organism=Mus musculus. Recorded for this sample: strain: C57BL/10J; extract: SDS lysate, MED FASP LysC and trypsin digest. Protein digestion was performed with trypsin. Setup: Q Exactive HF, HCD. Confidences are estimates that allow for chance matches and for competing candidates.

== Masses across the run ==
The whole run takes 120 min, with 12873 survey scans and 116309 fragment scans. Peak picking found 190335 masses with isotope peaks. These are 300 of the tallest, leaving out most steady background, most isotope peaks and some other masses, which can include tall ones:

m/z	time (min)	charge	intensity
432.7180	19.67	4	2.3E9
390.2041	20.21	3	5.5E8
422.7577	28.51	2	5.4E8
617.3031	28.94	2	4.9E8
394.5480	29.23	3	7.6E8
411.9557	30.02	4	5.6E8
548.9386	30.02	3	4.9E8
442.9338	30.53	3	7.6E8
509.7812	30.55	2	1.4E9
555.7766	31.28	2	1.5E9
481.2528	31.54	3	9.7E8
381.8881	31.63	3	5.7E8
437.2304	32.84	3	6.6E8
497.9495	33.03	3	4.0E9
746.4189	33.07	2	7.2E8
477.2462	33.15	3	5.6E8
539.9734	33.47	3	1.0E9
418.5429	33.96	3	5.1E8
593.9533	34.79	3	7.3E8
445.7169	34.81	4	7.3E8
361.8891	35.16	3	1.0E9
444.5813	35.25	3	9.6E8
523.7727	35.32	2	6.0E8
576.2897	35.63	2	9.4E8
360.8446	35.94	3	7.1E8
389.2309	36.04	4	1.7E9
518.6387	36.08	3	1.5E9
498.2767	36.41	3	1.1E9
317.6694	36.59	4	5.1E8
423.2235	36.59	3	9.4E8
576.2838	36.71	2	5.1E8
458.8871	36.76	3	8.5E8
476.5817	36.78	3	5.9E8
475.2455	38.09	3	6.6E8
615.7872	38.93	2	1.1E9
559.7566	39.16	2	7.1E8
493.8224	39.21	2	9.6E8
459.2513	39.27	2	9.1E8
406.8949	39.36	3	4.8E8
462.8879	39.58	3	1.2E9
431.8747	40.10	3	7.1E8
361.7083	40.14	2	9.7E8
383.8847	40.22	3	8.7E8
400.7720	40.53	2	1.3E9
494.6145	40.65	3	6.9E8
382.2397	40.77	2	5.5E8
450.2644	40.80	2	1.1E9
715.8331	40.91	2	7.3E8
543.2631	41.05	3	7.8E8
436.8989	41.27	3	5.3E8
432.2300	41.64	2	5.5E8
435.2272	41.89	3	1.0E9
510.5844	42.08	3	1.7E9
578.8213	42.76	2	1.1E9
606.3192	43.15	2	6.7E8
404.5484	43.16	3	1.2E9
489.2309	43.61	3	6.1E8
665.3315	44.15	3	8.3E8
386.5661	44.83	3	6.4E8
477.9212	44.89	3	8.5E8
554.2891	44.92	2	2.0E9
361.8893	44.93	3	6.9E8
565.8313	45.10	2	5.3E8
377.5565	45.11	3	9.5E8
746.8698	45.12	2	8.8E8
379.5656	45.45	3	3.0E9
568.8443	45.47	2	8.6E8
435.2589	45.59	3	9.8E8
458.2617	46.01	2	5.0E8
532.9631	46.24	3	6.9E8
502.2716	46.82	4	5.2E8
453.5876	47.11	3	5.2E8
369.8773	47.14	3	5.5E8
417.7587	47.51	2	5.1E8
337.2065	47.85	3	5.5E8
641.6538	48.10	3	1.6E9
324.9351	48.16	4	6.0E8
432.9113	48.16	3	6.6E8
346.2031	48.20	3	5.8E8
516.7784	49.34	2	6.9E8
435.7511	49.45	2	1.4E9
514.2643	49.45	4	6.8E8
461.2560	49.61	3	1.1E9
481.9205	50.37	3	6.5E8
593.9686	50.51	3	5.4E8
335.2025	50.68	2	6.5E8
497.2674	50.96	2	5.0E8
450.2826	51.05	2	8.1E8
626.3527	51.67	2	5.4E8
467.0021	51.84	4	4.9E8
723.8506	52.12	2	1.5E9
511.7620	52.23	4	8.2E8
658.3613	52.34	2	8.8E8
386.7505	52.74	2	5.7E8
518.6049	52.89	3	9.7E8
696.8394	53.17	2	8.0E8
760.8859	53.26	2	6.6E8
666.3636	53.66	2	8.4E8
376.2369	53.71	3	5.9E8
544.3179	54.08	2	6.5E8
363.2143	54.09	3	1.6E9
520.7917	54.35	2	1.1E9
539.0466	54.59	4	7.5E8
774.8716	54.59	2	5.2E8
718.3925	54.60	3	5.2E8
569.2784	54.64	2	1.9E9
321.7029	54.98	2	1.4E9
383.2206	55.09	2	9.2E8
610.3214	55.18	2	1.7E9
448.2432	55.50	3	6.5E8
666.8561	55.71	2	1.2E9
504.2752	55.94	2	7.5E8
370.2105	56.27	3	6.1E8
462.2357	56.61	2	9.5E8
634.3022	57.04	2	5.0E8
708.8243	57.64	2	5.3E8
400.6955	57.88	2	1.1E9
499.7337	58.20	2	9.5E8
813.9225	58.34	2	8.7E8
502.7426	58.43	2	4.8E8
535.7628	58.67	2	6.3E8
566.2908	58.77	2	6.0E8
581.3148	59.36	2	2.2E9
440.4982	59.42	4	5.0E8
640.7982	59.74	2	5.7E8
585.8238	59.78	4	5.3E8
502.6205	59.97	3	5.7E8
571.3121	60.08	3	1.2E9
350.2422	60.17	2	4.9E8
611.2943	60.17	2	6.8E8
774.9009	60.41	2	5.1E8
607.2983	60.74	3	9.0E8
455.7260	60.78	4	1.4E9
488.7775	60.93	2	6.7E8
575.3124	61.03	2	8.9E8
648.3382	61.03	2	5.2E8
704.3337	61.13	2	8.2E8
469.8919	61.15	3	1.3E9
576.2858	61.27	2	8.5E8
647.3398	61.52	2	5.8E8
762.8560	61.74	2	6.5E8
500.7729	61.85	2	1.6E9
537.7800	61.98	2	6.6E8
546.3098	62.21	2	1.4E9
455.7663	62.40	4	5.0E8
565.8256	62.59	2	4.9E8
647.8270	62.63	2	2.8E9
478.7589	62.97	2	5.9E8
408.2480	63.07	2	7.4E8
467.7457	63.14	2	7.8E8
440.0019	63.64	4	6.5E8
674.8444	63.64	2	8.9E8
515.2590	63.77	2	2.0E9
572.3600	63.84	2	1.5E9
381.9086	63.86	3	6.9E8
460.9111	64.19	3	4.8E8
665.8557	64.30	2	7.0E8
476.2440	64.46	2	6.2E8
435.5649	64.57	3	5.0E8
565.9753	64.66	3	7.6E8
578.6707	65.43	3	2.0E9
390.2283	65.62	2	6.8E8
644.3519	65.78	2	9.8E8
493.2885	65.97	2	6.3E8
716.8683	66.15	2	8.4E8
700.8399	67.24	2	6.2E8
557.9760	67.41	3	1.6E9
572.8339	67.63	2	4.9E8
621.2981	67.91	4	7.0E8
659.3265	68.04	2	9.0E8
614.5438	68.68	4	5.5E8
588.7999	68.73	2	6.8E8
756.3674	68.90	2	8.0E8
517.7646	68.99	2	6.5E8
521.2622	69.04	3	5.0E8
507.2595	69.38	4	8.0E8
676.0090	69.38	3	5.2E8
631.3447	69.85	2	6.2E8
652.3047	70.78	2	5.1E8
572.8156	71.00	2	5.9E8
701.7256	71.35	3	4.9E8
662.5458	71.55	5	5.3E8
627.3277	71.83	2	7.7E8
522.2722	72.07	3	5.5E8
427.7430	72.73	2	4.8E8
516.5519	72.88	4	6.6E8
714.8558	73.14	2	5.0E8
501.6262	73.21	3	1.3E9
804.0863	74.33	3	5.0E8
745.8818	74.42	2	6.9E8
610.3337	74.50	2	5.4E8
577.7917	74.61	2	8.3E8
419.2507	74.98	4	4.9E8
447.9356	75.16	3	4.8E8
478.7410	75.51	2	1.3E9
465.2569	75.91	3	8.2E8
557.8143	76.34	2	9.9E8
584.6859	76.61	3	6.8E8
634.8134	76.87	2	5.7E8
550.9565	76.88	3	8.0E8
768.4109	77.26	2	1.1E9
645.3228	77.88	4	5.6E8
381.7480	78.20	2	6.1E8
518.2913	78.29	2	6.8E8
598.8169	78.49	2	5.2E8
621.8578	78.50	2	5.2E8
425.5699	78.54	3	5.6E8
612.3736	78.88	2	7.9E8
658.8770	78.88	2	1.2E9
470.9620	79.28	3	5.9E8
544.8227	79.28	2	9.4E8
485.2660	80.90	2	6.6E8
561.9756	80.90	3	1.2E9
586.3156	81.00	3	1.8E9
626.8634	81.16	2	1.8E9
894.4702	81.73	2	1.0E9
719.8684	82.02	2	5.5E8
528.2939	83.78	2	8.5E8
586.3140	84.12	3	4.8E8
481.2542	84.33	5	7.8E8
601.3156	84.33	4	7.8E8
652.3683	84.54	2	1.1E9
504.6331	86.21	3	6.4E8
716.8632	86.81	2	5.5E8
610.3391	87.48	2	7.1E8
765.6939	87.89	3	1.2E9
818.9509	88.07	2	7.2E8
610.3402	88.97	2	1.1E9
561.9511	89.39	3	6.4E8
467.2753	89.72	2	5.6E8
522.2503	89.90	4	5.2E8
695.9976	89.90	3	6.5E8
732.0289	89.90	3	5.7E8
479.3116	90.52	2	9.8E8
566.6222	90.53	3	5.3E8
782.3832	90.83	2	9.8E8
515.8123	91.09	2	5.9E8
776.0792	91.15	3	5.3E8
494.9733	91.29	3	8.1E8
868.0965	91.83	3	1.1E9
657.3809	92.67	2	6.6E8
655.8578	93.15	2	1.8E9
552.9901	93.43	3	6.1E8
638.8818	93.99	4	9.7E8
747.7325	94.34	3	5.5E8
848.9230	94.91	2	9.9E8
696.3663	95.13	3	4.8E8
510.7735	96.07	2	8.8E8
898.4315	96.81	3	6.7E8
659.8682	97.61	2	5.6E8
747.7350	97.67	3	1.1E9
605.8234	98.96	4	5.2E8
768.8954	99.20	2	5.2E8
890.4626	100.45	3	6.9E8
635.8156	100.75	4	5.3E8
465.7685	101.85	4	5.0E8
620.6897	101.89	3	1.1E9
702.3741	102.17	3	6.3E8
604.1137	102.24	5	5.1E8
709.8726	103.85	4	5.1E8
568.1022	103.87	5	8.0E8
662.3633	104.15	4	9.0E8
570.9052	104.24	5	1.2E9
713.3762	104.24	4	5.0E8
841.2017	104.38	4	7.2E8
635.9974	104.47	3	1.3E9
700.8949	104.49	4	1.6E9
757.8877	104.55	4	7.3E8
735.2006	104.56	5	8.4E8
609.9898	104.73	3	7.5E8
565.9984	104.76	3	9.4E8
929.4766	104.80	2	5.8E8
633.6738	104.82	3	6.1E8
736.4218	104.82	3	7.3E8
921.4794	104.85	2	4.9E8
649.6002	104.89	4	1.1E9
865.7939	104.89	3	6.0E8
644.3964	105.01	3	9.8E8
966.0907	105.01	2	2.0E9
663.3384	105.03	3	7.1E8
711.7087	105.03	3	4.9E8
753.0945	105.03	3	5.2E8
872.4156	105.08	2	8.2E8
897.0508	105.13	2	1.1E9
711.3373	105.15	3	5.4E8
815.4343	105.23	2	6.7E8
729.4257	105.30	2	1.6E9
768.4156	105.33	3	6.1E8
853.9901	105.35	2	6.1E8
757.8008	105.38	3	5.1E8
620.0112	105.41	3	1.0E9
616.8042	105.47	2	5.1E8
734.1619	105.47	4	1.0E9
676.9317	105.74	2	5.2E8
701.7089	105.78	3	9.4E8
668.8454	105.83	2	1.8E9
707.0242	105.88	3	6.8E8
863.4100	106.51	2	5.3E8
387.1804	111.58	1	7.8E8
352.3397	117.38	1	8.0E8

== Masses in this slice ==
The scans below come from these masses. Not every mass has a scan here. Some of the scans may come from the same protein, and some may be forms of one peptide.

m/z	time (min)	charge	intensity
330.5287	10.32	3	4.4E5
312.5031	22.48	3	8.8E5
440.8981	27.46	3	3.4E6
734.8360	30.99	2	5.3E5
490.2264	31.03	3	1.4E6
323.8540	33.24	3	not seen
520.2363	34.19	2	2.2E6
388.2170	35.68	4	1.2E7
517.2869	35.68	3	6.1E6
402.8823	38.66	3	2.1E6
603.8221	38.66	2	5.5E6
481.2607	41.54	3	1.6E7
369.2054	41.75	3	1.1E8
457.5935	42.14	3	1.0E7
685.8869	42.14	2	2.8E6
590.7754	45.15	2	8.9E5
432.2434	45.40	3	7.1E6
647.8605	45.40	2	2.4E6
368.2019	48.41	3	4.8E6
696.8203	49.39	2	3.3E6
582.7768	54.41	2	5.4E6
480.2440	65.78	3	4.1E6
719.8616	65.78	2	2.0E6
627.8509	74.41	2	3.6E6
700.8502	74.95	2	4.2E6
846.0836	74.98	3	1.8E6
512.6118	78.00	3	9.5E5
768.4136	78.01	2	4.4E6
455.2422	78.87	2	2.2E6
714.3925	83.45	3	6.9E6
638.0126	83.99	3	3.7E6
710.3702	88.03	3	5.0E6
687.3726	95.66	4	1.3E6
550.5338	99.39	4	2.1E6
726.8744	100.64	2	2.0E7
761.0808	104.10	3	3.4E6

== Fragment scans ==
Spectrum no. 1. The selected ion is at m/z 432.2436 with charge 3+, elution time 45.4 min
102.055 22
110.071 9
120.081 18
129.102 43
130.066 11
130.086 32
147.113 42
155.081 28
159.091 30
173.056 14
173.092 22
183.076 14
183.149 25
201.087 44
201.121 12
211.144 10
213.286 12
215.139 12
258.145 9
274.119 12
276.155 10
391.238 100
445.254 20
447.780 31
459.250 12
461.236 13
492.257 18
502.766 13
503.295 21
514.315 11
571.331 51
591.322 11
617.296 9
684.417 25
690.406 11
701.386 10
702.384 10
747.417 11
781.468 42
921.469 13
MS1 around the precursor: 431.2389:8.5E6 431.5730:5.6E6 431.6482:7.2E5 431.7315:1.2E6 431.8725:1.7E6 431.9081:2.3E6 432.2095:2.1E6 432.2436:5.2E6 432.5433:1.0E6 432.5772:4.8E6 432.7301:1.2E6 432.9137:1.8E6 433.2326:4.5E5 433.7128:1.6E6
Proposed sequence: EAAELPLGPRNK
ID confidence: 0.99
Competing matches: none
Source protein: Nesprin-1 (Syne1, Q6ZWR6)
Fragment assignments: 102.055 is a1+, 129.102 is y1-H2O+, 130.086 is y1-NH3+, 147.113 is y1+, 155.081 is internal GP, 173.092 is a2+, 183.076 is b2-H2O+, 183.149 is internal LP-CO, 201.087 is b2+, 211.144 is internal LP, 391.238 is y7++, 447.780 is y8++, 503.295 is y9-H2O++, 514.315 is y4+, 571.331 is y5+, 684.417 is y6+, 781.468 is y7+

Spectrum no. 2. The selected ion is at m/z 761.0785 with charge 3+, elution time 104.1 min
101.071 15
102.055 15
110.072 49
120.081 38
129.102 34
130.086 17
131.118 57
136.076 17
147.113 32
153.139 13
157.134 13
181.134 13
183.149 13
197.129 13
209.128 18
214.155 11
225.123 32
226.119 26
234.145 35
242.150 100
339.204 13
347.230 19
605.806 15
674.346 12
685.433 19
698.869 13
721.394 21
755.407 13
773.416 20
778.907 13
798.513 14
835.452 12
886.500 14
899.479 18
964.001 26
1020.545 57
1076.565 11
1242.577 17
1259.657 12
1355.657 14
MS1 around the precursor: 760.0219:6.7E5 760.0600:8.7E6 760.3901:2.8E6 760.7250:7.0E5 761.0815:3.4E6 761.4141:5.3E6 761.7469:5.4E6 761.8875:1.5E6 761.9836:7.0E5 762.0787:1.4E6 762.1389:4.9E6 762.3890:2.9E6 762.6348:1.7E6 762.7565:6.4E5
Proposed sequence: LQLEQLDERWGDLPQIISK
ID confidence: 0.99
Competing matches: none
Source protein: Nesprin-1 (Syne1, Q6ZWR6)
Fragment assignments: 101.071 is imm(Q), 102.055 is imm(E), 129.102 is y1-H2O+, 130.086 is y1-NH3+, 147.113 is y1+, 214.155 is a2+, 225.123 is b2-NH3+, 226.119 is internal PQ, 234.145 is y2+, 242.150 is b2+, 339.204 is internal LPQ, 347.230 is y3+, 721.394 is y12++, 755.407 is precursor-NH3+++, 778.907 is y13++, 798.513 is y7+, 835.452 is y14++, 899.479 is y15++, 964.001 is y16++, 1020.545 is y17++

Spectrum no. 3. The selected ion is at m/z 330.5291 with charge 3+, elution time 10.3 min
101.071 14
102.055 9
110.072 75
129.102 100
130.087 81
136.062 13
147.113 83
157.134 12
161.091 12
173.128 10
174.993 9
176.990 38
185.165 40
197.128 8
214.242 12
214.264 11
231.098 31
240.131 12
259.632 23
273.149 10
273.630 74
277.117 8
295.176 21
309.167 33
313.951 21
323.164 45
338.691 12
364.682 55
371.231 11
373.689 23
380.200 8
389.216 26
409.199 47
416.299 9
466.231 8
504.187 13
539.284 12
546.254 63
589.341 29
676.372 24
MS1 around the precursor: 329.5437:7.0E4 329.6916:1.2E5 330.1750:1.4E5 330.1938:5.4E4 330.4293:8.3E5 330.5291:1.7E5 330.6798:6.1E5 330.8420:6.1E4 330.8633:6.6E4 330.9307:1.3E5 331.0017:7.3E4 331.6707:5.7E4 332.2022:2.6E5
Proposed sequence: LVTSSQARK
ID confidence: 0.98
Competing matches: none
Source protein: Nesprin-1 (Syne1, Q6ZWR6)
Fragment assignments: 101.071 is imm(Q), 129.102 is y1-H2O+, 130.087 is y1-NH3+, 147.113 is y1+, 185.165 is a2+, 295.176 is y5++, 338.691 is y6++, 389.216 is y7++, 589.341 is y5+, 676.372 is y6+

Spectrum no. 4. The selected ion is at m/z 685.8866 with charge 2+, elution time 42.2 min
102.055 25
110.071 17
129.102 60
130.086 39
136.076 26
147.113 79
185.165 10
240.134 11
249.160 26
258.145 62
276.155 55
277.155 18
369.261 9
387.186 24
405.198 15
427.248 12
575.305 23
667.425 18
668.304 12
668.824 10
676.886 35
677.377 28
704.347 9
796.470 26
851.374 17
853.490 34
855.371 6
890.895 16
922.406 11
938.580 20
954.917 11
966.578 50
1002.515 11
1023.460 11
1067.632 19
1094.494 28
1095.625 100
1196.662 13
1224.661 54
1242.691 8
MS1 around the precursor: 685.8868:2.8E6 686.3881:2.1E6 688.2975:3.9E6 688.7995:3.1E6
Proposed sequence: VLRVAQEGLEEK
ID confidence: 0.99
Competing matches: none
Source protein: Nesprin-1 (Syne1, Q6ZWR6)
Fragment assignments: 102.055 is imm(E), 129.102 is y1-H2O+, 130.086 is y1-NH3+, 147.113 is y1+, 185.165 is a2+, 258.145 is y2-H2O+, 276.155 is y2+, 369.261 is b3+, 387.186 is y3-H2O+, 405.198 is y3+, 427.248 is b8++, 575.305 is y5+, 667.425 is b6+, 676.886 is precursor-H2O++, 677.377 is precursor-NH3++, 704.347 is y6+, 796.470 is b7+, 853.490 is b8+, 938.580 is a9+, 966.578 is b9+, 1002.515 is y9+, 1095.625 is b10+, 1196.662 is a11+, 1224.661 is b11+

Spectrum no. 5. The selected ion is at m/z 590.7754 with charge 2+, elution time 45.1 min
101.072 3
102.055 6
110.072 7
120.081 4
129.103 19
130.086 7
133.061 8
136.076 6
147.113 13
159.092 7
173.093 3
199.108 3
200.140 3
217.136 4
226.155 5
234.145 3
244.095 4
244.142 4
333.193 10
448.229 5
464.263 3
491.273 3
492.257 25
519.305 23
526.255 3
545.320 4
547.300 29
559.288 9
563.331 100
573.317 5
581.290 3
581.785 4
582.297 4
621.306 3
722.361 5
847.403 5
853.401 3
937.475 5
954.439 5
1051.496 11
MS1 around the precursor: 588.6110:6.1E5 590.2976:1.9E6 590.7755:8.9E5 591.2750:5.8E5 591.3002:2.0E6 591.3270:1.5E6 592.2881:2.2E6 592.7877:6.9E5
Proposed sequence: EEAEM(+15.99)ILDSK
ID confidence: 0.65
Competing matches: none
Source protein: Nesprin-1 (Syne1, Q6ZWR6), if the peptide is right
Fragment assignments: 102.055 is a1+, 129.103 is y1-H2O+, 130.086 is y1-NH3+, 147.113 is y1+, 234.145 is y2+, 526.255 is y9++, 1051.496 is y9+

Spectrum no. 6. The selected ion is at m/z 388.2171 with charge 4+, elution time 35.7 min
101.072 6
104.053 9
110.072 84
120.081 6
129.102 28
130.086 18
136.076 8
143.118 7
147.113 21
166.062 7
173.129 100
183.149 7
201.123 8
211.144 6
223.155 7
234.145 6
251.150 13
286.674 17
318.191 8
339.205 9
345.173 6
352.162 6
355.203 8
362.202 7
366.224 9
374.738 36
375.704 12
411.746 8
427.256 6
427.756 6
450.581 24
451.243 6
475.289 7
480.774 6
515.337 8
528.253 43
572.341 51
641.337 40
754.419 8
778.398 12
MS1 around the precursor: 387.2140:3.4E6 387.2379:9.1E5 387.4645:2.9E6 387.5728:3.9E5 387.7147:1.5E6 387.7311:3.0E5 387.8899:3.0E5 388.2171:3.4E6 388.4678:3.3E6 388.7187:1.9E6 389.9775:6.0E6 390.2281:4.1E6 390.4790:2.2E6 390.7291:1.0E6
Proposed sequence: SLGRAQDLHPLQSK
ID confidence: 0.99
Competing matches: none
Source protein: Nesprin-1 (Syne1, Q6ZWR6)
Fragment assignments: 101.072 is imm(Q), 110.072 is imm(H), 129.102 is y1-H2O+, 130.086 is y1-NH3+, 147.113 is y1+, 173.129 is a2+, 183.149 is internal PL-CO, 201.123 is b2+, 211.144 is internal PL, 223.155 is internal LH-CO, 234.145 is y2+, 251.150 is internal LH, 286.674 is y5++, 339.205 is internal PLQ, 345.173 is y3-NH3+, 355.203 is y6++, 362.202 is y3+, 411.746 is y7++, 450.581 is y12+++, 475.289 is y4+, 572.341 is y5+

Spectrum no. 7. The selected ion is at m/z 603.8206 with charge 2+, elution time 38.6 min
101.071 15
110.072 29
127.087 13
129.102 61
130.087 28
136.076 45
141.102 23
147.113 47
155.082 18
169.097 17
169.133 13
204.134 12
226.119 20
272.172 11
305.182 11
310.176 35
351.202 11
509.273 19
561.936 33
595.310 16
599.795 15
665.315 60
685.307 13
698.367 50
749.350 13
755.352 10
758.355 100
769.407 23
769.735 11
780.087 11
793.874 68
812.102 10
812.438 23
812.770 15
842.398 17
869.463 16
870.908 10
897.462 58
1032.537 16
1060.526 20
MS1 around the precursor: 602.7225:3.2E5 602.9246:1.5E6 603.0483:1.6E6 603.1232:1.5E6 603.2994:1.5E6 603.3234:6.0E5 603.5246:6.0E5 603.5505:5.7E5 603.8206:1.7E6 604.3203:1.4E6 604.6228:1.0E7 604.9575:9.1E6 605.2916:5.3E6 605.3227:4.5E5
Proposed sequence: RVPVMDAQYK
ID confidence: 0.99
Competing matches: none
Source protein: Nesprin-1 (Syne1, Q6ZWR6)
Fragment assignments: 101.071 is imm(Q), 129.102 is y1-H2O+, 130.087 is y1-NH3+, 136.076 is imm(Y), 147.113 is y1+, 310.176 is y2+, 509.273 is y4+, 595.310 is precursor-NH3++, 698.367 is b6+, 769.407 is b7+, 869.463 is a8+, 897.462 is b8+, 1032.537 is a9+, 1060.526 is b9+

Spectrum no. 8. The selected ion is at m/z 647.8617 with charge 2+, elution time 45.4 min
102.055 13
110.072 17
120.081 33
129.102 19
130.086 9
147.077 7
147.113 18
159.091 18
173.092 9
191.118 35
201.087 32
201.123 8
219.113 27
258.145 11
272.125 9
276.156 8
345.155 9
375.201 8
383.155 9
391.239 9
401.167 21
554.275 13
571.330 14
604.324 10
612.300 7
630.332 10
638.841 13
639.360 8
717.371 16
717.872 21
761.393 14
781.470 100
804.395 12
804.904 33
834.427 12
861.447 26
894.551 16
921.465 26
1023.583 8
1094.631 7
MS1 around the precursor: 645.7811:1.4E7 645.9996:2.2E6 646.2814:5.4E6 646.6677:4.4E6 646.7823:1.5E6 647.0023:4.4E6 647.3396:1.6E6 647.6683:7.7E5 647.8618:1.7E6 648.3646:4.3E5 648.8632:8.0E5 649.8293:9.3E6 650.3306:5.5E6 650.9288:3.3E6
The same neutral mass as scan 1, in a different charge state and at about the same time. The peaks in common include that scan's b2+, y1+, y5+, y7+ and y7++.
Proposed sequence: EAAELPLGPRNK
ID confidence: 0.99
Competing matches: none
Source protein: Nesprin-1 (Syne1, Q6ZWR6)
Fragment assignments: 102.055 is a1+, 129.102 is y1-H2O+, 130.086 is y1-NH3+, 147.113 is y1+, 173.092 is a2+, 201.087 is b2+, 272.125 is b3+, 383.155 is b4-H2O+, 391.239 is y7++, 401.167 is b4+, 571.330 is y5+, 781.470 is y7+, 894.551 is y8+, 1023.583 is y9+, 1094.631 is y10+

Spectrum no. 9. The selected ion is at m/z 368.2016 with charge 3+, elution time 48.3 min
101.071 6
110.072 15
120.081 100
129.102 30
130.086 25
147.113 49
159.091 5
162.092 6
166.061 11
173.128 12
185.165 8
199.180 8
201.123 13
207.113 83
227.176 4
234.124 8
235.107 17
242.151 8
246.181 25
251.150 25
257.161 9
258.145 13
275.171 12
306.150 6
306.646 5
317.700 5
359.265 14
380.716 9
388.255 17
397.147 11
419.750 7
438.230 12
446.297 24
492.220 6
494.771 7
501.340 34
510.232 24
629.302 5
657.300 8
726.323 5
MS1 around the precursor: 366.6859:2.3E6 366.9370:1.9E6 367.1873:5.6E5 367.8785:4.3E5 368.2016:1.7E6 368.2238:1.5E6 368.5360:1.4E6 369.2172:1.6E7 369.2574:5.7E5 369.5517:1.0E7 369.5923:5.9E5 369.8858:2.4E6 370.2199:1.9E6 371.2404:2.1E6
Proposed sequence: IHSGDFSLVK
ID confidence: 0.99
Competing matches: none
Source protein: Nesprin-1 (Syne1, Q6ZWR6)
Fragment assignments: 110.072 is imm(H), 120.081 is imm(F), 129.102 is y1-H2O+, 130.086 is y1-NH3+, 147.113 is y1+, 173.128 is internal SL-CO, 201.123 is internal SL, 207.113 is internal FS-CO, 235.107 is internal FS, 246.181 is y2+, 251.150 is b2+, 359.265 is y3+, 397.147 is internal HSGD, 446.297 is y4+, 492.220 is b5-H2O+, 510.232 is b5+, 629.302 is a6+, 657.300 is b6+, 726.323 is b7-H2O+

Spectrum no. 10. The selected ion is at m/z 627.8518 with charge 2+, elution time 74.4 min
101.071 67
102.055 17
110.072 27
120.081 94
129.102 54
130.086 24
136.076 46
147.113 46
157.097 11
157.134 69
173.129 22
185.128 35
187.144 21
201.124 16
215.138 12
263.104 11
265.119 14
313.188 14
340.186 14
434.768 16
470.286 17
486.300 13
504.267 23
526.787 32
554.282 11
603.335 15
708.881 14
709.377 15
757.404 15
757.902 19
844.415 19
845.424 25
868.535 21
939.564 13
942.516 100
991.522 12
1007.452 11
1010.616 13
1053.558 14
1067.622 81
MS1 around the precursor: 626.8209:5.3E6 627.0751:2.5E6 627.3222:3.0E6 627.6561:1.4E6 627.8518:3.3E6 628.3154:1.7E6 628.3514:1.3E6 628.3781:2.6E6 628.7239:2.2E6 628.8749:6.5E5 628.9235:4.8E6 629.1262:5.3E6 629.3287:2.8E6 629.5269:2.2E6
Proposed sequence: AIQPELVDLEK
ID confidence: 0.99
Competing matches: none
Source protein: Nesprin-1 (Syne1, Q6ZWR6)
Fragment assignments: 101.071 is imm(Q), 102.055 is imm(E), 129.102 is y1-H2O+, 130.086 is y1-NH3+, 147.113 is y1+, 157.134 is a2+, 185.128 is b2+, 313.188 is b3+, 340.186 is internal PEL, 504.267 is y4+, 526.787 is y9-H2O++, 554.282 is internal PELVD, 603.335 is y5+, 942.516 is y8+

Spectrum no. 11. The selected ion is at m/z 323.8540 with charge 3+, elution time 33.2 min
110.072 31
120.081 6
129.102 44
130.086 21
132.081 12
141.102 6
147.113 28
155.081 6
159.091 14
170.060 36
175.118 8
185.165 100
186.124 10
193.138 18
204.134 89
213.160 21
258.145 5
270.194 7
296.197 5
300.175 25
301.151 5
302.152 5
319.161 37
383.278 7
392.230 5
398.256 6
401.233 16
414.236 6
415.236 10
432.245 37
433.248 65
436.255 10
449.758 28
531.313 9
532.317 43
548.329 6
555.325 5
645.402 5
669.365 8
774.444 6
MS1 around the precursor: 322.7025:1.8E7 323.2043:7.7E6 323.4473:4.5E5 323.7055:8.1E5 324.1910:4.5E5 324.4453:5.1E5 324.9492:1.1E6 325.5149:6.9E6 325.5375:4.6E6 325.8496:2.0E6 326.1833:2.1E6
Proposed sequence: WINSHLAK picked at isotope +1
ID confidence: 0.45
Competing matches: none
Source protein: Nesprin-1 (Syne1, Q6ZWR6), if the peptide is right
Fragment assignments: 110.072 is imm(H), 129.102 is y1-H2O+, 130.086 is y1-NH3+, 147.113 is y1+, 159.091 is imm(W), 300.175 is b2+, 555.325 is y5+, 669.365 is y6+

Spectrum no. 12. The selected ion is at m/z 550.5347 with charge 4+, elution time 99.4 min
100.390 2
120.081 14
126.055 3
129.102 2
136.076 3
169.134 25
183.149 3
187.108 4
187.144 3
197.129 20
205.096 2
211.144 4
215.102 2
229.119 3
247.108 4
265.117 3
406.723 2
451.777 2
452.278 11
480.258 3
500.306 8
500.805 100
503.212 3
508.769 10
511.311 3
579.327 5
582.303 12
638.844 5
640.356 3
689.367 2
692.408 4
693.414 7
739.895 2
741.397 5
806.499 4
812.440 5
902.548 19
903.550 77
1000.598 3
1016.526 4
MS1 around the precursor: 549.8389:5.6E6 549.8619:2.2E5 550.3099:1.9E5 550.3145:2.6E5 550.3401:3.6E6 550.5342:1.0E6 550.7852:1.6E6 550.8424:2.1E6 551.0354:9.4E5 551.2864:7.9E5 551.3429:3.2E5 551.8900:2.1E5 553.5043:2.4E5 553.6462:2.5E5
Proposed sequence: EYIDVTTTLFGFATEAHRK
ID confidence: 0.99
Competing matches: none
Source protein: Nesprin-1 (Syne1, Q6ZWR6)
Fragment assignments: 120.081 is imm(F), 129.102 is y1-H2O+, 136.076 is imm(Y), 265.117 is a2+, 406.723 is y7++, 480.258 is y8++, 503.212 is b4-H2O+, 508.769 is y9++, 511.311 is y4+, 582.303 is y10++, 638.844 is y11++, 640.356 is y5+, 689.367 is y12++, 739.895 is y13++, 741.397 is y6+, 812.440 is y7+, 1016.526 is y9+

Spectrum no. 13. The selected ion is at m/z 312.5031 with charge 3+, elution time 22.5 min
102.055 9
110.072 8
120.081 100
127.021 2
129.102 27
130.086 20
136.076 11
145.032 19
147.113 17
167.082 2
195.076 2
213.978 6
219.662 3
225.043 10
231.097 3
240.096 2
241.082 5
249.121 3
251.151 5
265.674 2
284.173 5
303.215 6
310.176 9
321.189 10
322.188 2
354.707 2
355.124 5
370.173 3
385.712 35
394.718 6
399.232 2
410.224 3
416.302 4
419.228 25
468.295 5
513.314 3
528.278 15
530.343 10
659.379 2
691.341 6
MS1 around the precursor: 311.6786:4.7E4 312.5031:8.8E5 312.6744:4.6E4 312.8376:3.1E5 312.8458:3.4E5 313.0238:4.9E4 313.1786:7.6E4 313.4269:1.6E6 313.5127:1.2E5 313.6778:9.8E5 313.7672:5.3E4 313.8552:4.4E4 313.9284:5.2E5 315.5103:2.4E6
Proposed sequence: FEENLRK
ID confidence: 0.99
Competing matches: none
Source protein: Nesprin-1 (Syne1, Q6ZWR6)
Fragment assignments: 102.055 is imm(E), 120.081 is imm(F), 129.102 is y1-H2O+, 130.086 is y1-NH3+, 147.113 is y1+, 249.121 is a2+, 265.674 is y4++, 303.215 is y2+, 321.189 is y5-H2O++, 385.712 is y6-H2O++, 394.718 is y6++, 416.302 is y3+, 513.314 is y4-NH3+, 530.343 is y4+, 659.379 is y5+

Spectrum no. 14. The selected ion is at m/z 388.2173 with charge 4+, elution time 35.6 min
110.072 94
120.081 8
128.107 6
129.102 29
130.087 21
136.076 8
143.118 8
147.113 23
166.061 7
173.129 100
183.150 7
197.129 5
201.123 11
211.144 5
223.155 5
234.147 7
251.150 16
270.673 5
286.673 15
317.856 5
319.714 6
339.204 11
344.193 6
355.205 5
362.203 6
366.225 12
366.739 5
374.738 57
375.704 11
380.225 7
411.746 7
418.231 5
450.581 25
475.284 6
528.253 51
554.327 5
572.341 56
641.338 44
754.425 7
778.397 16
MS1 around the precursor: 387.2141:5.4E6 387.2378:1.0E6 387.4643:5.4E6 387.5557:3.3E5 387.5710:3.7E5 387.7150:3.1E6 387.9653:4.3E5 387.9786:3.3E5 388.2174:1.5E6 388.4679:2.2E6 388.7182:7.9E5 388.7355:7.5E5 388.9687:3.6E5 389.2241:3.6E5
The same precursor as scan 6 and at about the same time. Recurring here: that scan's y2+, y3+, y4+, y5+, y5++, y6++, y7++ and y12+++.
Proposed sequence: SLGRAQDLHPLQSK
ID confidence: 0.99
Competing matches: none
Source protein: Nesprin-1 (Syne1, Q6ZWR6)
Fragment assignments: 110.072 is imm(H), 129.102 is y1-H2O+, 130.087 is y1-NH3+, 147.113 is y1+, 173.129 is a2+, 183.150 is internal PL-CO, 201.123 is b2+, 211.144 is internal PL, 223.155 is internal LH-CO, 234.147 is y2+, 251.150 is internal LH, 286.673 is y5++, 339.204 is internal PLQ, 344.193 is y3-H2O+, 355.205 is y6++, 362.203 is y3+, 411.746 is y7++, 450.581 is y12+++, 475.284 is y4+, 554.327 is y5-H2O+, 572.341 is y5+

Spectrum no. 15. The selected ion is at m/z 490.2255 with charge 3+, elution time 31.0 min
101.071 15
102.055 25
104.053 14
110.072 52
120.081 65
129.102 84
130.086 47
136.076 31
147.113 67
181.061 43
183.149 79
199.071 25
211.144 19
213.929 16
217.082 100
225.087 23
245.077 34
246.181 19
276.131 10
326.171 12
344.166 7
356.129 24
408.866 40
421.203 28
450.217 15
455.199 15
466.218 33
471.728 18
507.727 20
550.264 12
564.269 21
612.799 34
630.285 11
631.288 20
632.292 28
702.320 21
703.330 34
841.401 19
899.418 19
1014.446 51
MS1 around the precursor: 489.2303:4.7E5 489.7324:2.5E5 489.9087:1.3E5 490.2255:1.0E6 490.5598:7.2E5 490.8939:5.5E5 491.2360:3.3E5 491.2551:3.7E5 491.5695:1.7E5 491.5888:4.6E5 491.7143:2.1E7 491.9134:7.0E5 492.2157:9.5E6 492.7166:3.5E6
Proposed sequence: DEPIDTGNHDEVK
ID confidence: 0.99
Competing matches: none
Source protein: Nesprin-1 (Syne1, Q6ZWR6)
Fragment assignments: 102.055 is imm(E), 110.072 is imm(H), 129.102 is y1-H2O+, 130.086 is y1-NH3+, 147.113 is y1+, 217.082 is a2+, 245.077 is b2+, 246.181 is y2+, 326.171 is internal PID, 408.866 is y11+++, 450.217 is y8++, 507.727 is y9++, 564.269 is y10++, 612.799 is y11++, 899.418 is y8+, 1014.446 is y9+

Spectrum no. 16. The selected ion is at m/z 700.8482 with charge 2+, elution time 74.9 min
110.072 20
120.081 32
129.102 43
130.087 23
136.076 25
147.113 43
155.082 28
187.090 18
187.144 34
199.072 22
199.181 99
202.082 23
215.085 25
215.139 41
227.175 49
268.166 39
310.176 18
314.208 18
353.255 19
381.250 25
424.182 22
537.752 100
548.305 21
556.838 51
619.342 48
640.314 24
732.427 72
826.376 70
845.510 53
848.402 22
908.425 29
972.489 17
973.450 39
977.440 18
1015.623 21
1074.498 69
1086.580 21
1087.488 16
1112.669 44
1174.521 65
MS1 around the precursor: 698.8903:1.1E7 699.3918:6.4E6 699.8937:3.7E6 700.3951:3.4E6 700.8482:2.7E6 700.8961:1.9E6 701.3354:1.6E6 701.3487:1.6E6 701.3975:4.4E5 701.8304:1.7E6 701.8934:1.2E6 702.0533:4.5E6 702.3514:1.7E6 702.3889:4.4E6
Proposed sequence: LLSNFGECVQYK
ID confidence: 0.99
Competing matches: none
Source protein: Nesprin-1 (Syne1, Q6ZWR6)
Fragment assignments: 120.081 is imm(F), 129.102 is y1-H2O+, 130.087 is y1-NH3+, 136.076 is imm(Y), 147.113 is y1+, 199.181 is a2+, 202.082 is internal SN, 227.175 is b2+, 310.176 is y2+, 314.208 is b3+, 640.314 is y5+, 826.376 is y7+, 973.450 is y8+, 1074.498 is b10-NH3+, 1087.488 is y9+, 1174.521 is y10+

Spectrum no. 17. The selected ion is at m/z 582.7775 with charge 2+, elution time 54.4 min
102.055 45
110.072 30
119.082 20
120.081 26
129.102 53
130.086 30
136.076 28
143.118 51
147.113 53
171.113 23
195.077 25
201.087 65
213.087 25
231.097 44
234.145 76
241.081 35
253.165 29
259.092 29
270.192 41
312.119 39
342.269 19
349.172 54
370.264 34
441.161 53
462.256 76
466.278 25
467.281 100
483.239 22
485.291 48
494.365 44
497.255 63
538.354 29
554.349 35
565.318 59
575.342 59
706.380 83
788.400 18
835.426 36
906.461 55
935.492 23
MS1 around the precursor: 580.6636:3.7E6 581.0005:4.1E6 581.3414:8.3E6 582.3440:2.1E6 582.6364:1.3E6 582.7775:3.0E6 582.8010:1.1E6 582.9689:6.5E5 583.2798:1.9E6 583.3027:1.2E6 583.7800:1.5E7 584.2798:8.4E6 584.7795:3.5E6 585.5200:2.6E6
Proposed sequence: EEAEMILDSK
ID confidence: 0.99
Competing matches: none
Source protein: Nesprin-1 (Syne1, Q6ZWR6)
Fragment assignments: 102.055 is a1+, 129.102 is y1-H2O+, 130.086 is y1-NH3+, 147.113 is y1+, 201.087 is internal EA, 231.097 is a2+, 234.145 is y2+, 241.081 is b2-H2O+, 259.092 is b2+, 312.119 is b3-H2O+, 349.172 is y3+, 441.161 is b4-H2O+, 462.256 is y4+, 575.342 is y5+, 706.380 is y6+, 835.426 is y7+, 906.461 is y8+

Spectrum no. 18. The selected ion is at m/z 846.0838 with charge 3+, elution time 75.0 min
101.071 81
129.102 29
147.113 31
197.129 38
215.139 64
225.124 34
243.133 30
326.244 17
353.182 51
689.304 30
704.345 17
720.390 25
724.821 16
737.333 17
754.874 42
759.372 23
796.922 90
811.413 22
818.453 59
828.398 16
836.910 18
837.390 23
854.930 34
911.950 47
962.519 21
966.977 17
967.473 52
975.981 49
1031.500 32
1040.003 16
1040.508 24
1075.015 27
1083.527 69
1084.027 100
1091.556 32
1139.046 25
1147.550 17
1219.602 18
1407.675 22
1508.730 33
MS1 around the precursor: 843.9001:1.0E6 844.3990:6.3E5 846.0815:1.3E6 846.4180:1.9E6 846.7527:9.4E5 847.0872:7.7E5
Proposed sequence: ELQSQQNSITSTQEELNSLCRK
ID confidence: 0.99
Competing matches: none
Source protein: Nesprin-1 (Syne1, Q6ZWR6)
Fragment assignments: 101.071 is imm(Q), 129.102 is y1-H2O+, 147.113 is y1+, 215.139 is a2+, 225.124 is b2-H2O+, 243.133 is b2+, 353.182 is b3-H2O+, 704.345 is y12++, 720.390 is y6+, 754.874 is y13++, 811.413 is y14++, 828.398 is b7+, 854.930 is y15++, 911.950 is y16++, 962.519 is y8+, 966.977 is y17-H2O++, 967.473 is y17-NH3++, 975.981 is y17++, 1031.500 is y18-NH3++, 1040.003 is y18++, 1040.508 is y18++ M+1, 1075.015 is y19-NH3++, 1083.527 is y19++, 1084.027 is y19++ M+1, 1091.556 is y9+, 1139.046 is y20-NH3++, 1147.550 is y20++, 1219.602 is y10+, 1407.675 is y12+, 1508.730 is y13+

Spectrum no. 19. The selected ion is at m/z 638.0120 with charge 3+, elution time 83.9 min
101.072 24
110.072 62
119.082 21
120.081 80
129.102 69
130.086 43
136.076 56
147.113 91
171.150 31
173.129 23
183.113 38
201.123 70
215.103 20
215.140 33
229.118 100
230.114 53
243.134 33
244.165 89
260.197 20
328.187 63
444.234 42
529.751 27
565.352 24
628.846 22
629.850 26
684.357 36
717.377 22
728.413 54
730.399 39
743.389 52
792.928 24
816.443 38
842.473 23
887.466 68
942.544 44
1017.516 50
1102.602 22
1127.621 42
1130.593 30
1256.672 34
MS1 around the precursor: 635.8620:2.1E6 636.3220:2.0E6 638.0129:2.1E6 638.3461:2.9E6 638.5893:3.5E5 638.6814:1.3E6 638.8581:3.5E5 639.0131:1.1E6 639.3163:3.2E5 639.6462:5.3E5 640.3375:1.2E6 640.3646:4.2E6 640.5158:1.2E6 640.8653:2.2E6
Proposed sequence: LDVVTQEGQTLYAHLPK
ID confidence: 0.99
Competing matches: none
Source protein: Nesprin-1 (Syne1, Q6ZWR6)
Fragment assignments: 101.072 is imm(Q), 110.072 is imm(H), 129.102 is y1-H2O+, 130.086 is y1-NH3+, 136.076 is imm(Y), 147.113 is y1+, 201.123 is a2+, 215.103 is internal DV, 215.140 is internal TL, 229.118 is b2+, 230.114 is internal TQ, 244.165 is y2+, 328.187 is b3+, 565.352 is y5+, 628.846 is y11++, 684.357 is y12-NH3++, 728.413 is y6+, 743.389 is y13++, 792.928 is y14++, 842.473 is y15++, 942.544 is y8+, 1127.621 is y10+, 1256.672 is y11+

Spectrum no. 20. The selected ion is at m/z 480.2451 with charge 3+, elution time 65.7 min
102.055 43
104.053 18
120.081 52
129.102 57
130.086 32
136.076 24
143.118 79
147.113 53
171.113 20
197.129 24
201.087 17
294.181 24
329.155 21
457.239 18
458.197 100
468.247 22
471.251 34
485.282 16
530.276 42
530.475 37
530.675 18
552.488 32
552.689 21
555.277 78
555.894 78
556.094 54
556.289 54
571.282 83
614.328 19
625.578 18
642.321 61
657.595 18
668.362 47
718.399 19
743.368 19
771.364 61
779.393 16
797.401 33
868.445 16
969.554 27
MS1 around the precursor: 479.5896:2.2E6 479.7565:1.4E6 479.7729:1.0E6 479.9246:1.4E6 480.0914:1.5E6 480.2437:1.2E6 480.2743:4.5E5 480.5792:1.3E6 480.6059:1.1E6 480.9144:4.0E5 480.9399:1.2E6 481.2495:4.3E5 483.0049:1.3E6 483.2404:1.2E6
Proposed sequence: RGDELAELSSSFK
ID confidence: 0.99
Competing matches: none
Source protein: Nesprin-1 (Syne1, Q6ZWR6)
Fragment assignments: 102.055 is imm(E), 120.081 is imm(F), 129.102 is y1-H2O+, 130.086 is y1-NH3+, 147.113 is y1+, 201.087 is internal AE, 294.181 is y2+, 329.155 is b3+, 458.197 is b4+, 468.247 is y4+, 555.277 is y5+, 571.282 is b5+, 614.328 is a6+, 642.321 is b6+, 668.362 is y6+, 743.368 is a7+, 771.364 is b7+, 779.393 is y7-H2O+, 797.401 is y7+, 868.445 is y8+

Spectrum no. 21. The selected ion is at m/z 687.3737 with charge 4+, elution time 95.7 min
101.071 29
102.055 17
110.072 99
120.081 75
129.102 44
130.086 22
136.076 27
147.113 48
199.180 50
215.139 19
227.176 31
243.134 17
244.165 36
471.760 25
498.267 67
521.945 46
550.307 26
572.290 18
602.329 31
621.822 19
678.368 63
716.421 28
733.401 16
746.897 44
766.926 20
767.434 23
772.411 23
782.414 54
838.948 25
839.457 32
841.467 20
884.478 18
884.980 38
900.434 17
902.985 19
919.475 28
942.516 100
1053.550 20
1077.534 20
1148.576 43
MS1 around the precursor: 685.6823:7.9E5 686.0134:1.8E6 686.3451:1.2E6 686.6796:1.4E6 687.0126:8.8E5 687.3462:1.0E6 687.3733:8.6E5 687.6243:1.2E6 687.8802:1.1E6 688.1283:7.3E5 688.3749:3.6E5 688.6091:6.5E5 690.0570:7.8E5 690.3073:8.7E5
Proposed sequence: SWRTGLAFHSVIHAIQPELVDLEK
ID confidence: 0.90
Competing matches: none
Source protein: Nesprin-1 (Syne1, Q6ZWR6)
Fragment assignments: 101.071 is imm(Q), 102.055 is imm(E), 110.072 is imm(H), 120.081 is imm(F), 129.102 is y1-H2O+, 130.086 is y1-NH3+, 147.113 is y1+, 215.139 is internal EL-CO, 243.134 is internal EL, 471.760 is y8++, 498.267 is b13+++, 521.945 is b14+++, 572.290 is b10++, 602.329 is b16+++, 621.822 is b11++, 678.368 is b12++, 716.421 is y6+, 746.897 is b13++, 772.411 is b7+, 782.414 is b14++, 838.948 is b15++, 902.985 is b16++, 919.475 is b8+, 942.516 is y8+, 1053.550 is y9-NH3+

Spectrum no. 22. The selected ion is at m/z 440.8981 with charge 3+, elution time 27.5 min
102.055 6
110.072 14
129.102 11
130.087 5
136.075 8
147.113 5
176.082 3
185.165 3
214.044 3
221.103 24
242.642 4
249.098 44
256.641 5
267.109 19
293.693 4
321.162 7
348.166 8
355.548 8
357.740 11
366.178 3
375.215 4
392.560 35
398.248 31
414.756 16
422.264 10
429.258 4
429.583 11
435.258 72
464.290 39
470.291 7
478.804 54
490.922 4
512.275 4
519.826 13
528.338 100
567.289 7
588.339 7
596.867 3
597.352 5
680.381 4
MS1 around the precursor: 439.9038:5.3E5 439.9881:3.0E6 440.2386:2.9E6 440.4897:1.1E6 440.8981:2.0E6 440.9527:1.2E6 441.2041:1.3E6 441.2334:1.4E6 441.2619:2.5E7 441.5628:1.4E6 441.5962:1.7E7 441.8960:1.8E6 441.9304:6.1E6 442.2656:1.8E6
Proposed sequence: RAFHEIYQTR
ID confidence: 0.90
Competing matches: none
Source protein: Nesprin-1 (Syne1, Q6ZWR6)
Fragment assignments: 102.055 is imm(E), 110.072 is imm(H), 136.075 is imm(Y), 256.641 is b4++, 321.162 is b5++, 375.215 is b3+, 512.275 is b4+, 567.289 is y4+, 680.381 is y5+

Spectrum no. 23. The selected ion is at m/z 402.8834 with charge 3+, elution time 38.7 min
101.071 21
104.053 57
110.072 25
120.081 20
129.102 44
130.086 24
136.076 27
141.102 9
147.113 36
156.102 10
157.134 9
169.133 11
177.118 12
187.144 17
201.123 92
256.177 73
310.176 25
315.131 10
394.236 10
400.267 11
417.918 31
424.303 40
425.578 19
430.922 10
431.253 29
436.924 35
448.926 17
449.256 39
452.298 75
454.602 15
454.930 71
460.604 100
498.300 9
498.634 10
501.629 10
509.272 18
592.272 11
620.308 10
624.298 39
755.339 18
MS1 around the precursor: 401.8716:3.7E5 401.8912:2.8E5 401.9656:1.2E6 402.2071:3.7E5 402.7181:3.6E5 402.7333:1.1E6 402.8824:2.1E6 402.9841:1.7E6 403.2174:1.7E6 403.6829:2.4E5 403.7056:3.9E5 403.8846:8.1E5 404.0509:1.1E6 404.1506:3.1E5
The same neutral mass as scan 7, at another charge and at about the same time. Shared peaks include that scan's y1+, y2+ and y4+.
Proposed sequence: RVPVMDAQYK
ID confidence: 0.99
Competing matches: none
Source protein: Nesprin-1 (Syne1, Q6ZWR6)
Fragment assignments: 101.071 is imm(Q), 104.053 is imm(M), 120.081 is b2-NH3++, 129.102 is y1-H2O+, 130.086 is y1-NH3+, 136.076 is imm(Y), 147.113 is y1+, 177.118 is b3++, 256.177 is b2+, 310.176 is y2+, 315.131 is internal DAQ, 424.303 is a4+, 452.298 is b4+, 509.272 is y4+, 624.298 is y5+, 755.339 is y6+

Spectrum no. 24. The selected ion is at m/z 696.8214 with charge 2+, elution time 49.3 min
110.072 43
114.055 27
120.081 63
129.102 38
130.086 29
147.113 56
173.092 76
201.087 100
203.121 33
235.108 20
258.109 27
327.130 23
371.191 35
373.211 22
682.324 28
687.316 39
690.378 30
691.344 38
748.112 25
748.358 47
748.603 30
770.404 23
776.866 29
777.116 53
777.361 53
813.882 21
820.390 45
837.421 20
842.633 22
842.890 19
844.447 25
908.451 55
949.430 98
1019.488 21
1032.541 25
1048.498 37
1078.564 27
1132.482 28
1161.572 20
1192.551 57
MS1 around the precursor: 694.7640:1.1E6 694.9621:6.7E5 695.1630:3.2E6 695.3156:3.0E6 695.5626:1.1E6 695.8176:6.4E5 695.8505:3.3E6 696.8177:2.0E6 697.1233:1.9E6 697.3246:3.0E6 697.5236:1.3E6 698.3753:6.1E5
Proposed sequence: AEGSVEEAENVMK
ID confidence: 0.99
Competing matches: none
Source protein: Nesprin-1 (Syne1, Q6ZWR6)
Fragment assignments: 129.102 is y1-H2O+, 130.086 is y1-NH3+, 147.113 is y1+, 173.092 is a2+, 201.087 is b2+, 258.109 is b3+, 327.130 is b4-H2O+, 691.344 is y6+, 820.390 is y7+, 949.430 is y8+, 1048.498 is y9+, 1192.551 is y11+

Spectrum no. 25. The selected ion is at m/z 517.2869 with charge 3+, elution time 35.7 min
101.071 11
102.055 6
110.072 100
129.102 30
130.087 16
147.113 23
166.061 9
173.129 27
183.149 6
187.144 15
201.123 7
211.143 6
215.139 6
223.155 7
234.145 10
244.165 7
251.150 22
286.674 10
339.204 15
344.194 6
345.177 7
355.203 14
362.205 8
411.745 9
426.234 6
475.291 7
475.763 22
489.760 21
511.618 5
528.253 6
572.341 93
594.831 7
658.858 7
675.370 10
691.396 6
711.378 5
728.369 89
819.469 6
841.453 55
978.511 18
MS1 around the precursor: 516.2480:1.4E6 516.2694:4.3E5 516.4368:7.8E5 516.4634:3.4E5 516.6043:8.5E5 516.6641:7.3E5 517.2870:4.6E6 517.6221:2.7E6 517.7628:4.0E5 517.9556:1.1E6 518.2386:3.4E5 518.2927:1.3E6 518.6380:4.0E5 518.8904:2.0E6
Same neutral mass as scan 6, in a different charge state and at about the same time. The peaks in common include scan 6's y1+, y2+, y3+, y4+, y5+, y5++, y6++ and y7++.
Proposed sequence: SLGRAQDLHPLQSK
ID confidence: 0.99
Competing matches: none
Source protein: Nesprin-1 (Syne1, Q6ZWR6)
Fragment assignments: 101.071 is imm(Q), 110.072 is imm(H), 129.102 is y1-H2O+, 130.087 is y1-NH3+, 147.113 is y1+, 173.129 is a2+, 183.149 is internal PL-CO, 201.123 is b2+, 211.143 is internal PL, 223.155 is internal LH-CO, 234.145 is y2+, 251.150 is internal LH, 286.674 is y5++, 339.204 is internal PLQ, 344.194 is y3-H2O+, 345.177 is y3-NH3+, 355.203 is y6++, 362.205 is y3+, 411.745 is y7++, 426.234 is internal PLQS, 475.291 is y4+, 489.760 is b9++, 572.341 is y5+, 594.831 is b11++, 658.858 is b12++, 675.370 is y12++, 691.396 is y6-H2O+, 728.369 is b7+, 841.453 is b8+, 978.511 is b9+

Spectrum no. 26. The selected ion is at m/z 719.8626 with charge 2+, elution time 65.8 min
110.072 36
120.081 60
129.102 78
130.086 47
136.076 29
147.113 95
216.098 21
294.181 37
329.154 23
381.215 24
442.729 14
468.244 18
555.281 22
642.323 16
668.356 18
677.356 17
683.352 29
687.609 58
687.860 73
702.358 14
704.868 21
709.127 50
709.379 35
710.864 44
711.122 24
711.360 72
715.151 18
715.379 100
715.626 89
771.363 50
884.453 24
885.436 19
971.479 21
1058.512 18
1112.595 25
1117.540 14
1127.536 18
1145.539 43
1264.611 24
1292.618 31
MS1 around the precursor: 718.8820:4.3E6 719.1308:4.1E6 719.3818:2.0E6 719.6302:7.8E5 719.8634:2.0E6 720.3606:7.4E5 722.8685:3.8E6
Same neutral mass as scan 20, in a different charge state and at about the same time. The peaks in common include scan 20's b3+, b6+, b7+, y1+, y2+, y4+, y5+ and y6+.
Proposed sequence: RGDELAELSSSFK
ID confidence: 0.99
Competing matches: none
Source protein: Nesprin-1 (Syne1, Q6ZWR6)
Fragment assignments: 120.081 is imm(F), 129.102 is y1-H2O+, 130.086 is y1-NH3+, 147.113 is y1+, 294.181 is y2+, 329.154 is b3+, 381.215 is y3+, 442.729 is b8++, 468.244 is y4+, 555.281 is y5+, 642.323 is b6+, 668.356 is y6+, 710.864 is precursor-H2O++, 711.360 is precursor-NH3++, 771.363 is b7+, 884.453 is b8+, 971.479 is b9+, 1058.512 is b10+, 1127.536 is b11-H2O+, 1145.539 is b11+, 1264.611 is y12-H2O+, 1292.618 is b12+

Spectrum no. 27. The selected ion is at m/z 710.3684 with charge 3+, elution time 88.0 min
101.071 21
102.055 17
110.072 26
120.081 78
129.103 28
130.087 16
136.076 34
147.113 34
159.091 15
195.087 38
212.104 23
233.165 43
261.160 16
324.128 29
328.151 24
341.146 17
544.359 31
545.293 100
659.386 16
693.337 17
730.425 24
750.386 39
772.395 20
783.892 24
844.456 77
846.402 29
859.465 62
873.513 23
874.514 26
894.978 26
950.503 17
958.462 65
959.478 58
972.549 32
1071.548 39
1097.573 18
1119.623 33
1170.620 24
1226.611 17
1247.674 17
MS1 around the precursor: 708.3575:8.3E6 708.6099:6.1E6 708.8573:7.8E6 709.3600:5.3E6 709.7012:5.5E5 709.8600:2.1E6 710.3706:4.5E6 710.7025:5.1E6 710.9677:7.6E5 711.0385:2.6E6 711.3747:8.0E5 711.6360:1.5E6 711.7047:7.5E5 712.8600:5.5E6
Proposed sequence: NPETPTELQFIEADLRQK
ID confidence: 0.99
Competing matches: none
Source protein: Nesprin-1 (Syne1, Q6ZWR6)
Fragment assignments: 101.071 is imm(Q), 102.055 is imm(E), 120.081 is imm(F), 129.103 is y1-H2O+, 130.087 is y1-NH3+, 147.113 is y1+, 212.104 is b2+, 328.151 is internal PET, 341.146 is b3+, 544.359 is y4+, 659.386 is y5+, 730.425 is y6+, 844.456 is y14++, 859.465 is y7+, 894.978 is y15++, 950.503 is y16-H2O++, 972.549 is y8+, 1119.623 is y9+, 1247.674 is y10+

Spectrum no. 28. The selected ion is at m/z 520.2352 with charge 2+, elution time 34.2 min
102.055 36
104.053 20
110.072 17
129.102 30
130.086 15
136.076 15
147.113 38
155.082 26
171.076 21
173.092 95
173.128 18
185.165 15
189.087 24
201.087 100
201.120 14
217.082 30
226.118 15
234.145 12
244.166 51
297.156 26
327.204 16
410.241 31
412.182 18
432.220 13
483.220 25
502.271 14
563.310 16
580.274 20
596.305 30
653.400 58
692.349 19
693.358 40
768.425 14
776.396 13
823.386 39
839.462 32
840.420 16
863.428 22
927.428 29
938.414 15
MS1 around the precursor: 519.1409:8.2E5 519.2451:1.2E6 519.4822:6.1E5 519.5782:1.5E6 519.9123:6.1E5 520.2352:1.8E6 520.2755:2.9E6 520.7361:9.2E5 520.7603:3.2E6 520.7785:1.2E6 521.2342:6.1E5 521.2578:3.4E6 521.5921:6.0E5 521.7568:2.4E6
Proposed sequence: TDMESTLDK
ID confidence: 0.99
Competing matches: none
Source protein: Nesprin-1 (Syne1, Q6ZWR6)
Fragment assignments: 102.055 is imm(E), 104.053 is imm(M), 129.102 is y1-H2O+, 130.086 is y1-NH3+, 147.113 is y1+, 189.087 is a2+, 217.082 is b2+, 692.349 is y6+, 823.386 is y7+, 938.414 is y8+

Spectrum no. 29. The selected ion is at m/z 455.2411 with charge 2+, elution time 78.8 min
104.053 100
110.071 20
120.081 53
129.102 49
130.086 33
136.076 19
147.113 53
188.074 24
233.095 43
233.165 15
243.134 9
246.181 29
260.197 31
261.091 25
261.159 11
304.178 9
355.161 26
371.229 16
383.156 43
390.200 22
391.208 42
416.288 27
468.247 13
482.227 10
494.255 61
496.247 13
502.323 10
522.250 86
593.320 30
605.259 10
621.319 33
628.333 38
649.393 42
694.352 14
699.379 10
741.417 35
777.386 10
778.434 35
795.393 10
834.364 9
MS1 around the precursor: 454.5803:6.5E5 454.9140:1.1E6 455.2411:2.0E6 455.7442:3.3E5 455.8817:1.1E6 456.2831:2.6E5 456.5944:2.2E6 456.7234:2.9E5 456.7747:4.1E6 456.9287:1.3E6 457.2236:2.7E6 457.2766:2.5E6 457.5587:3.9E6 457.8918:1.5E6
Proposed sequence: MEFLELK
ID confidence: 0.99
Competing matches: none
Source protein: Nesprin-1 (Syne1, Q6ZWR6)
Fragment assignments: 104.053 is imm(M), 120.081 is imm(F), 129.102 is y1-H2O+, 130.086 is y1-NH3+, 147.113 is y1+, 233.095 is a2+, 260.197 is y2+, 261.091 is b2+, 371.229 is y3-H2O+, 390.200 is internal EFL, 502.323 is y4+, 649.393 is y5+, 778.434 is y6+

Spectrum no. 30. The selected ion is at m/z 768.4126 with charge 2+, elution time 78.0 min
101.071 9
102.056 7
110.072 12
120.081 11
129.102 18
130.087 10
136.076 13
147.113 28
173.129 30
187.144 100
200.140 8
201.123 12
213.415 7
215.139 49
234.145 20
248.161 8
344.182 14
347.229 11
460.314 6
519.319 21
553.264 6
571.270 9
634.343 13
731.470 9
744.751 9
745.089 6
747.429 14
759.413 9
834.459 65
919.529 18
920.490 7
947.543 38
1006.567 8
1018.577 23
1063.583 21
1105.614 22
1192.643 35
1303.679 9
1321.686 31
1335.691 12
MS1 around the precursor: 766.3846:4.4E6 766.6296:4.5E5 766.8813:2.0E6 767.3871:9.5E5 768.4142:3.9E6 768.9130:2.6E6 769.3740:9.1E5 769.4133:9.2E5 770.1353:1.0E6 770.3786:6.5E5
Proposed sequence: TLESSAISLDGTLTK
ID confidence: 0.99
Competing matches: none
Source protein: Nesprin-1 (Syne1, Q6ZWR6)
Fragment assignments: 102.056 is imm(E), 129.102 is y1-H2O+, 130.087 is y1-NH3+, 147.113 is y1+, 173.129 is internal IS-CO, 187.144 is a2+, 201.123 is internal IS, 215.139 is b2+, 248.161 is y2+, 344.182 is b3+, 519.319 is y5+, 571.270 is b6-H2O+, 634.343 is y6+, 747.429 is y7+, 759.413 is precursor-H2O++, 834.459 is y8+, 947.543 is y9+, 1018.577 is y10+, 1105.614 is y11+, 1192.643 is y12+, 1303.679 is y13-H2O+, 1321.686 is y13+

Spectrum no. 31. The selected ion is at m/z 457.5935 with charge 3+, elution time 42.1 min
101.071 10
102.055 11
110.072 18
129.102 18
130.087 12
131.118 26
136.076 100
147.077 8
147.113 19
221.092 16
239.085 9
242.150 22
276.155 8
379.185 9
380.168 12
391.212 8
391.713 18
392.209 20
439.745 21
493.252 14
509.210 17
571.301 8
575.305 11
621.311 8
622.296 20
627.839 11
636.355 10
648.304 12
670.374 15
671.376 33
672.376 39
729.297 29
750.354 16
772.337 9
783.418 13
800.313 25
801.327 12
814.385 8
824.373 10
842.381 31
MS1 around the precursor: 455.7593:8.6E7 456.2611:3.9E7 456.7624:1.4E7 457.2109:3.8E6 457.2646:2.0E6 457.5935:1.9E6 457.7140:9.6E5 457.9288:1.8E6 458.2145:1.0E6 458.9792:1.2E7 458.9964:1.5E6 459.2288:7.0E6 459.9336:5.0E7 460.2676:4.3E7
The same neutral mass as scan 4, in a different charge state and at about the same time. Shared peaks include that scan's y1+, y2+ and y5+.
Proposed sequence: VLRVAQEGLEEK
ID confidence: 0.90
Competing matches: none
Source protein: Nesprin-1 (Syne1, Q6ZWR6)
Fragment assignments: 101.071 is imm(Q), 102.055 is imm(E), 129.102 is y1-H2O+, 130.087 is y1-NH3+, 147.113 is y1+, 276.155 is y2+, 493.252 is y9-NH3++, 571.301 is y10-NH3++, 575.305 is y5+, 627.839 is y11-NH3++, 636.355 is y11++, 814.385 is y7-H2O+

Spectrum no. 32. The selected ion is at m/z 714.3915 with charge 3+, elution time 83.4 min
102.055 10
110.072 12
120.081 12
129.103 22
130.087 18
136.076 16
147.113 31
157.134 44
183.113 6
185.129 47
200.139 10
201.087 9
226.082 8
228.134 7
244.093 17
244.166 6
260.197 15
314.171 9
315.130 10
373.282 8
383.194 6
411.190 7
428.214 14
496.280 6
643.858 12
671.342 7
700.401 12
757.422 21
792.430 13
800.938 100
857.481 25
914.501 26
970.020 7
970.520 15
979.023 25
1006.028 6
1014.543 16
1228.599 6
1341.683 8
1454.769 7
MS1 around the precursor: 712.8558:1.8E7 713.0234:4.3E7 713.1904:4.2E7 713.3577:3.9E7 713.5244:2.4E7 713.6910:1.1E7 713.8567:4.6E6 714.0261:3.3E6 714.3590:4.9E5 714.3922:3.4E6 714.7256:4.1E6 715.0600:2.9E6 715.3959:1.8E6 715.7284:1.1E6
Proposed sequence: LAENISNLNNSLRAEELLK
ID confidence: 0.99
Competing matches: none
Source protein: Nesprin-1 (Syne1, Q6ZWR6)
Fragment assignments: 102.055 is imm(E), 129.103 is y1-H2O+, 130.087 is y1-NH3+, 147.113 is y1+, 157.134 is a2+, 185.129 is b2+, 200.139 is internal NI-CO, 201.087 is internal AE, 226.082 is internal EN-H2O, 228.134 is internal NI, 244.093 is internal EN, 260.197 is y2+, 314.171 is b3+, 315.130 is internal AEN, 373.282 is y3+, 411.190 is b4-NH3+, 428.214 is b4+, 643.858 is y11++, 700.401 is y12++, 757.422 is y13++, 792.430 is y14-NH3++, 800.938 is y14++, 857.481 is y15++, 914.501 is y16++, 970.020 is y17-H2O++, 970.520 is y17-H2O++ M+1, 979.023 is y17++, 1006.028 is y18-NH3++, 1014.543 is y18++

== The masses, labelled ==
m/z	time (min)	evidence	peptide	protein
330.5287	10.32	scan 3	LVTSSQARK	Syne1
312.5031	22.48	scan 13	FEENLRK	Syne1
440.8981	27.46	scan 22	RAFHEIYQTR	Syne1
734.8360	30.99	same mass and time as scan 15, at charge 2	DEPIDTGNHDEVK	Syne1
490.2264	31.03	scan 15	DEPIDTGNHDEVK	Syne1
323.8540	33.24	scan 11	WINSHLAK picked at isotope +1 (only a guess)	Syne1, if the peptide is right
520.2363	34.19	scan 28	TDMESTLDK	Syne1
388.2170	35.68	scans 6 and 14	SLGRAQDLHPLQSK	Syne1
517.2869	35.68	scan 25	SLGRAQDLHPLQSK	Syne1
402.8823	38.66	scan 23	RVPVMDAQYK	Syne1
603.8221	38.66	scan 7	RVPVMDAQYK	Syne1
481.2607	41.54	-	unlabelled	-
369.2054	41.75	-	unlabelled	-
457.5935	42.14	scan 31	VLRVAQEGLEEK	Syne1
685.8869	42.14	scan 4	VLRVAQEGLEEK	Syne1
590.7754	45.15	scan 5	EEAEM(+15.99)ILDSK (uncertain)	Syne1, if the peptide is right
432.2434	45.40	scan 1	EAAELPLGPRNK	Syne1
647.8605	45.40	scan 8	EAAELPLGPRNK	Syne1
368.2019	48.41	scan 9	IHSGDFSLVK	Syne1
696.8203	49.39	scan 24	AEGSVEEAENVMK	Syne1
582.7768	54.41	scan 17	EEAEMILDSK	Syne1
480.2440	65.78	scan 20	RGDELAELSSSFK	Syne1
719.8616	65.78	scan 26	RGDELAELSSSFK	Syne1
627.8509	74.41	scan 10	AIQPELVDLEK	Syne1
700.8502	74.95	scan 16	LLSNFGECVQYK	Syne1
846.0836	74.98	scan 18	ELQSQQNSITSTQEELNSLCRK	Syne1
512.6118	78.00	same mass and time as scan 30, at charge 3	TLESSAISLDGTLTK	Syne1
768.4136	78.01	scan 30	TLESSAISLDGTLTK	Syne1
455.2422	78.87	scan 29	MEFLELK	Syne1
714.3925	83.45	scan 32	LAENISNLNNSLRAEELLK	Syne1
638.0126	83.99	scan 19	LDVVTQEGQTLYAHLPK	Syne1
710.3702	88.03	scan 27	NPETPTELQFIEADLRQK	Syne1
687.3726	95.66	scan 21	SWRTGLAFHSVIHAIQPELVDLEK	Syne1
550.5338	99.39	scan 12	EYIDVTTTLFGFATEAHRK	Syne1
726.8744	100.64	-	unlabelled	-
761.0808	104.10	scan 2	LQLEQLDERWGDLPQIISK	Syne1

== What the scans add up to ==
- Scans 1, 2, 3, 4, 6, 7, 8, 9, 10, 12, 13, 14, 15, 16, 17, 18, 19, 20, 21, 22, 23, 24, 25, 26, 27, 28, 29, 30, 31 and 32: 24 peptides of Nesprin-1 (Syne1, Q6ZWR6). These scans cover residues 206-229, 461-470, 503-509, 573-585, 712-730, 755-764, 882-890, 942-953, 1152-1164, 1203-1215, 1227-1238, 1257-1266, 1400-1411, 1555-1561, 1735-1753, 1830-1843, 1916-1930, 2157-2175, 2218-2236, 2265-2282, 2346-2367 and 2461-2477 of its 8799 residues. Scans 5 and 11 may belong here too.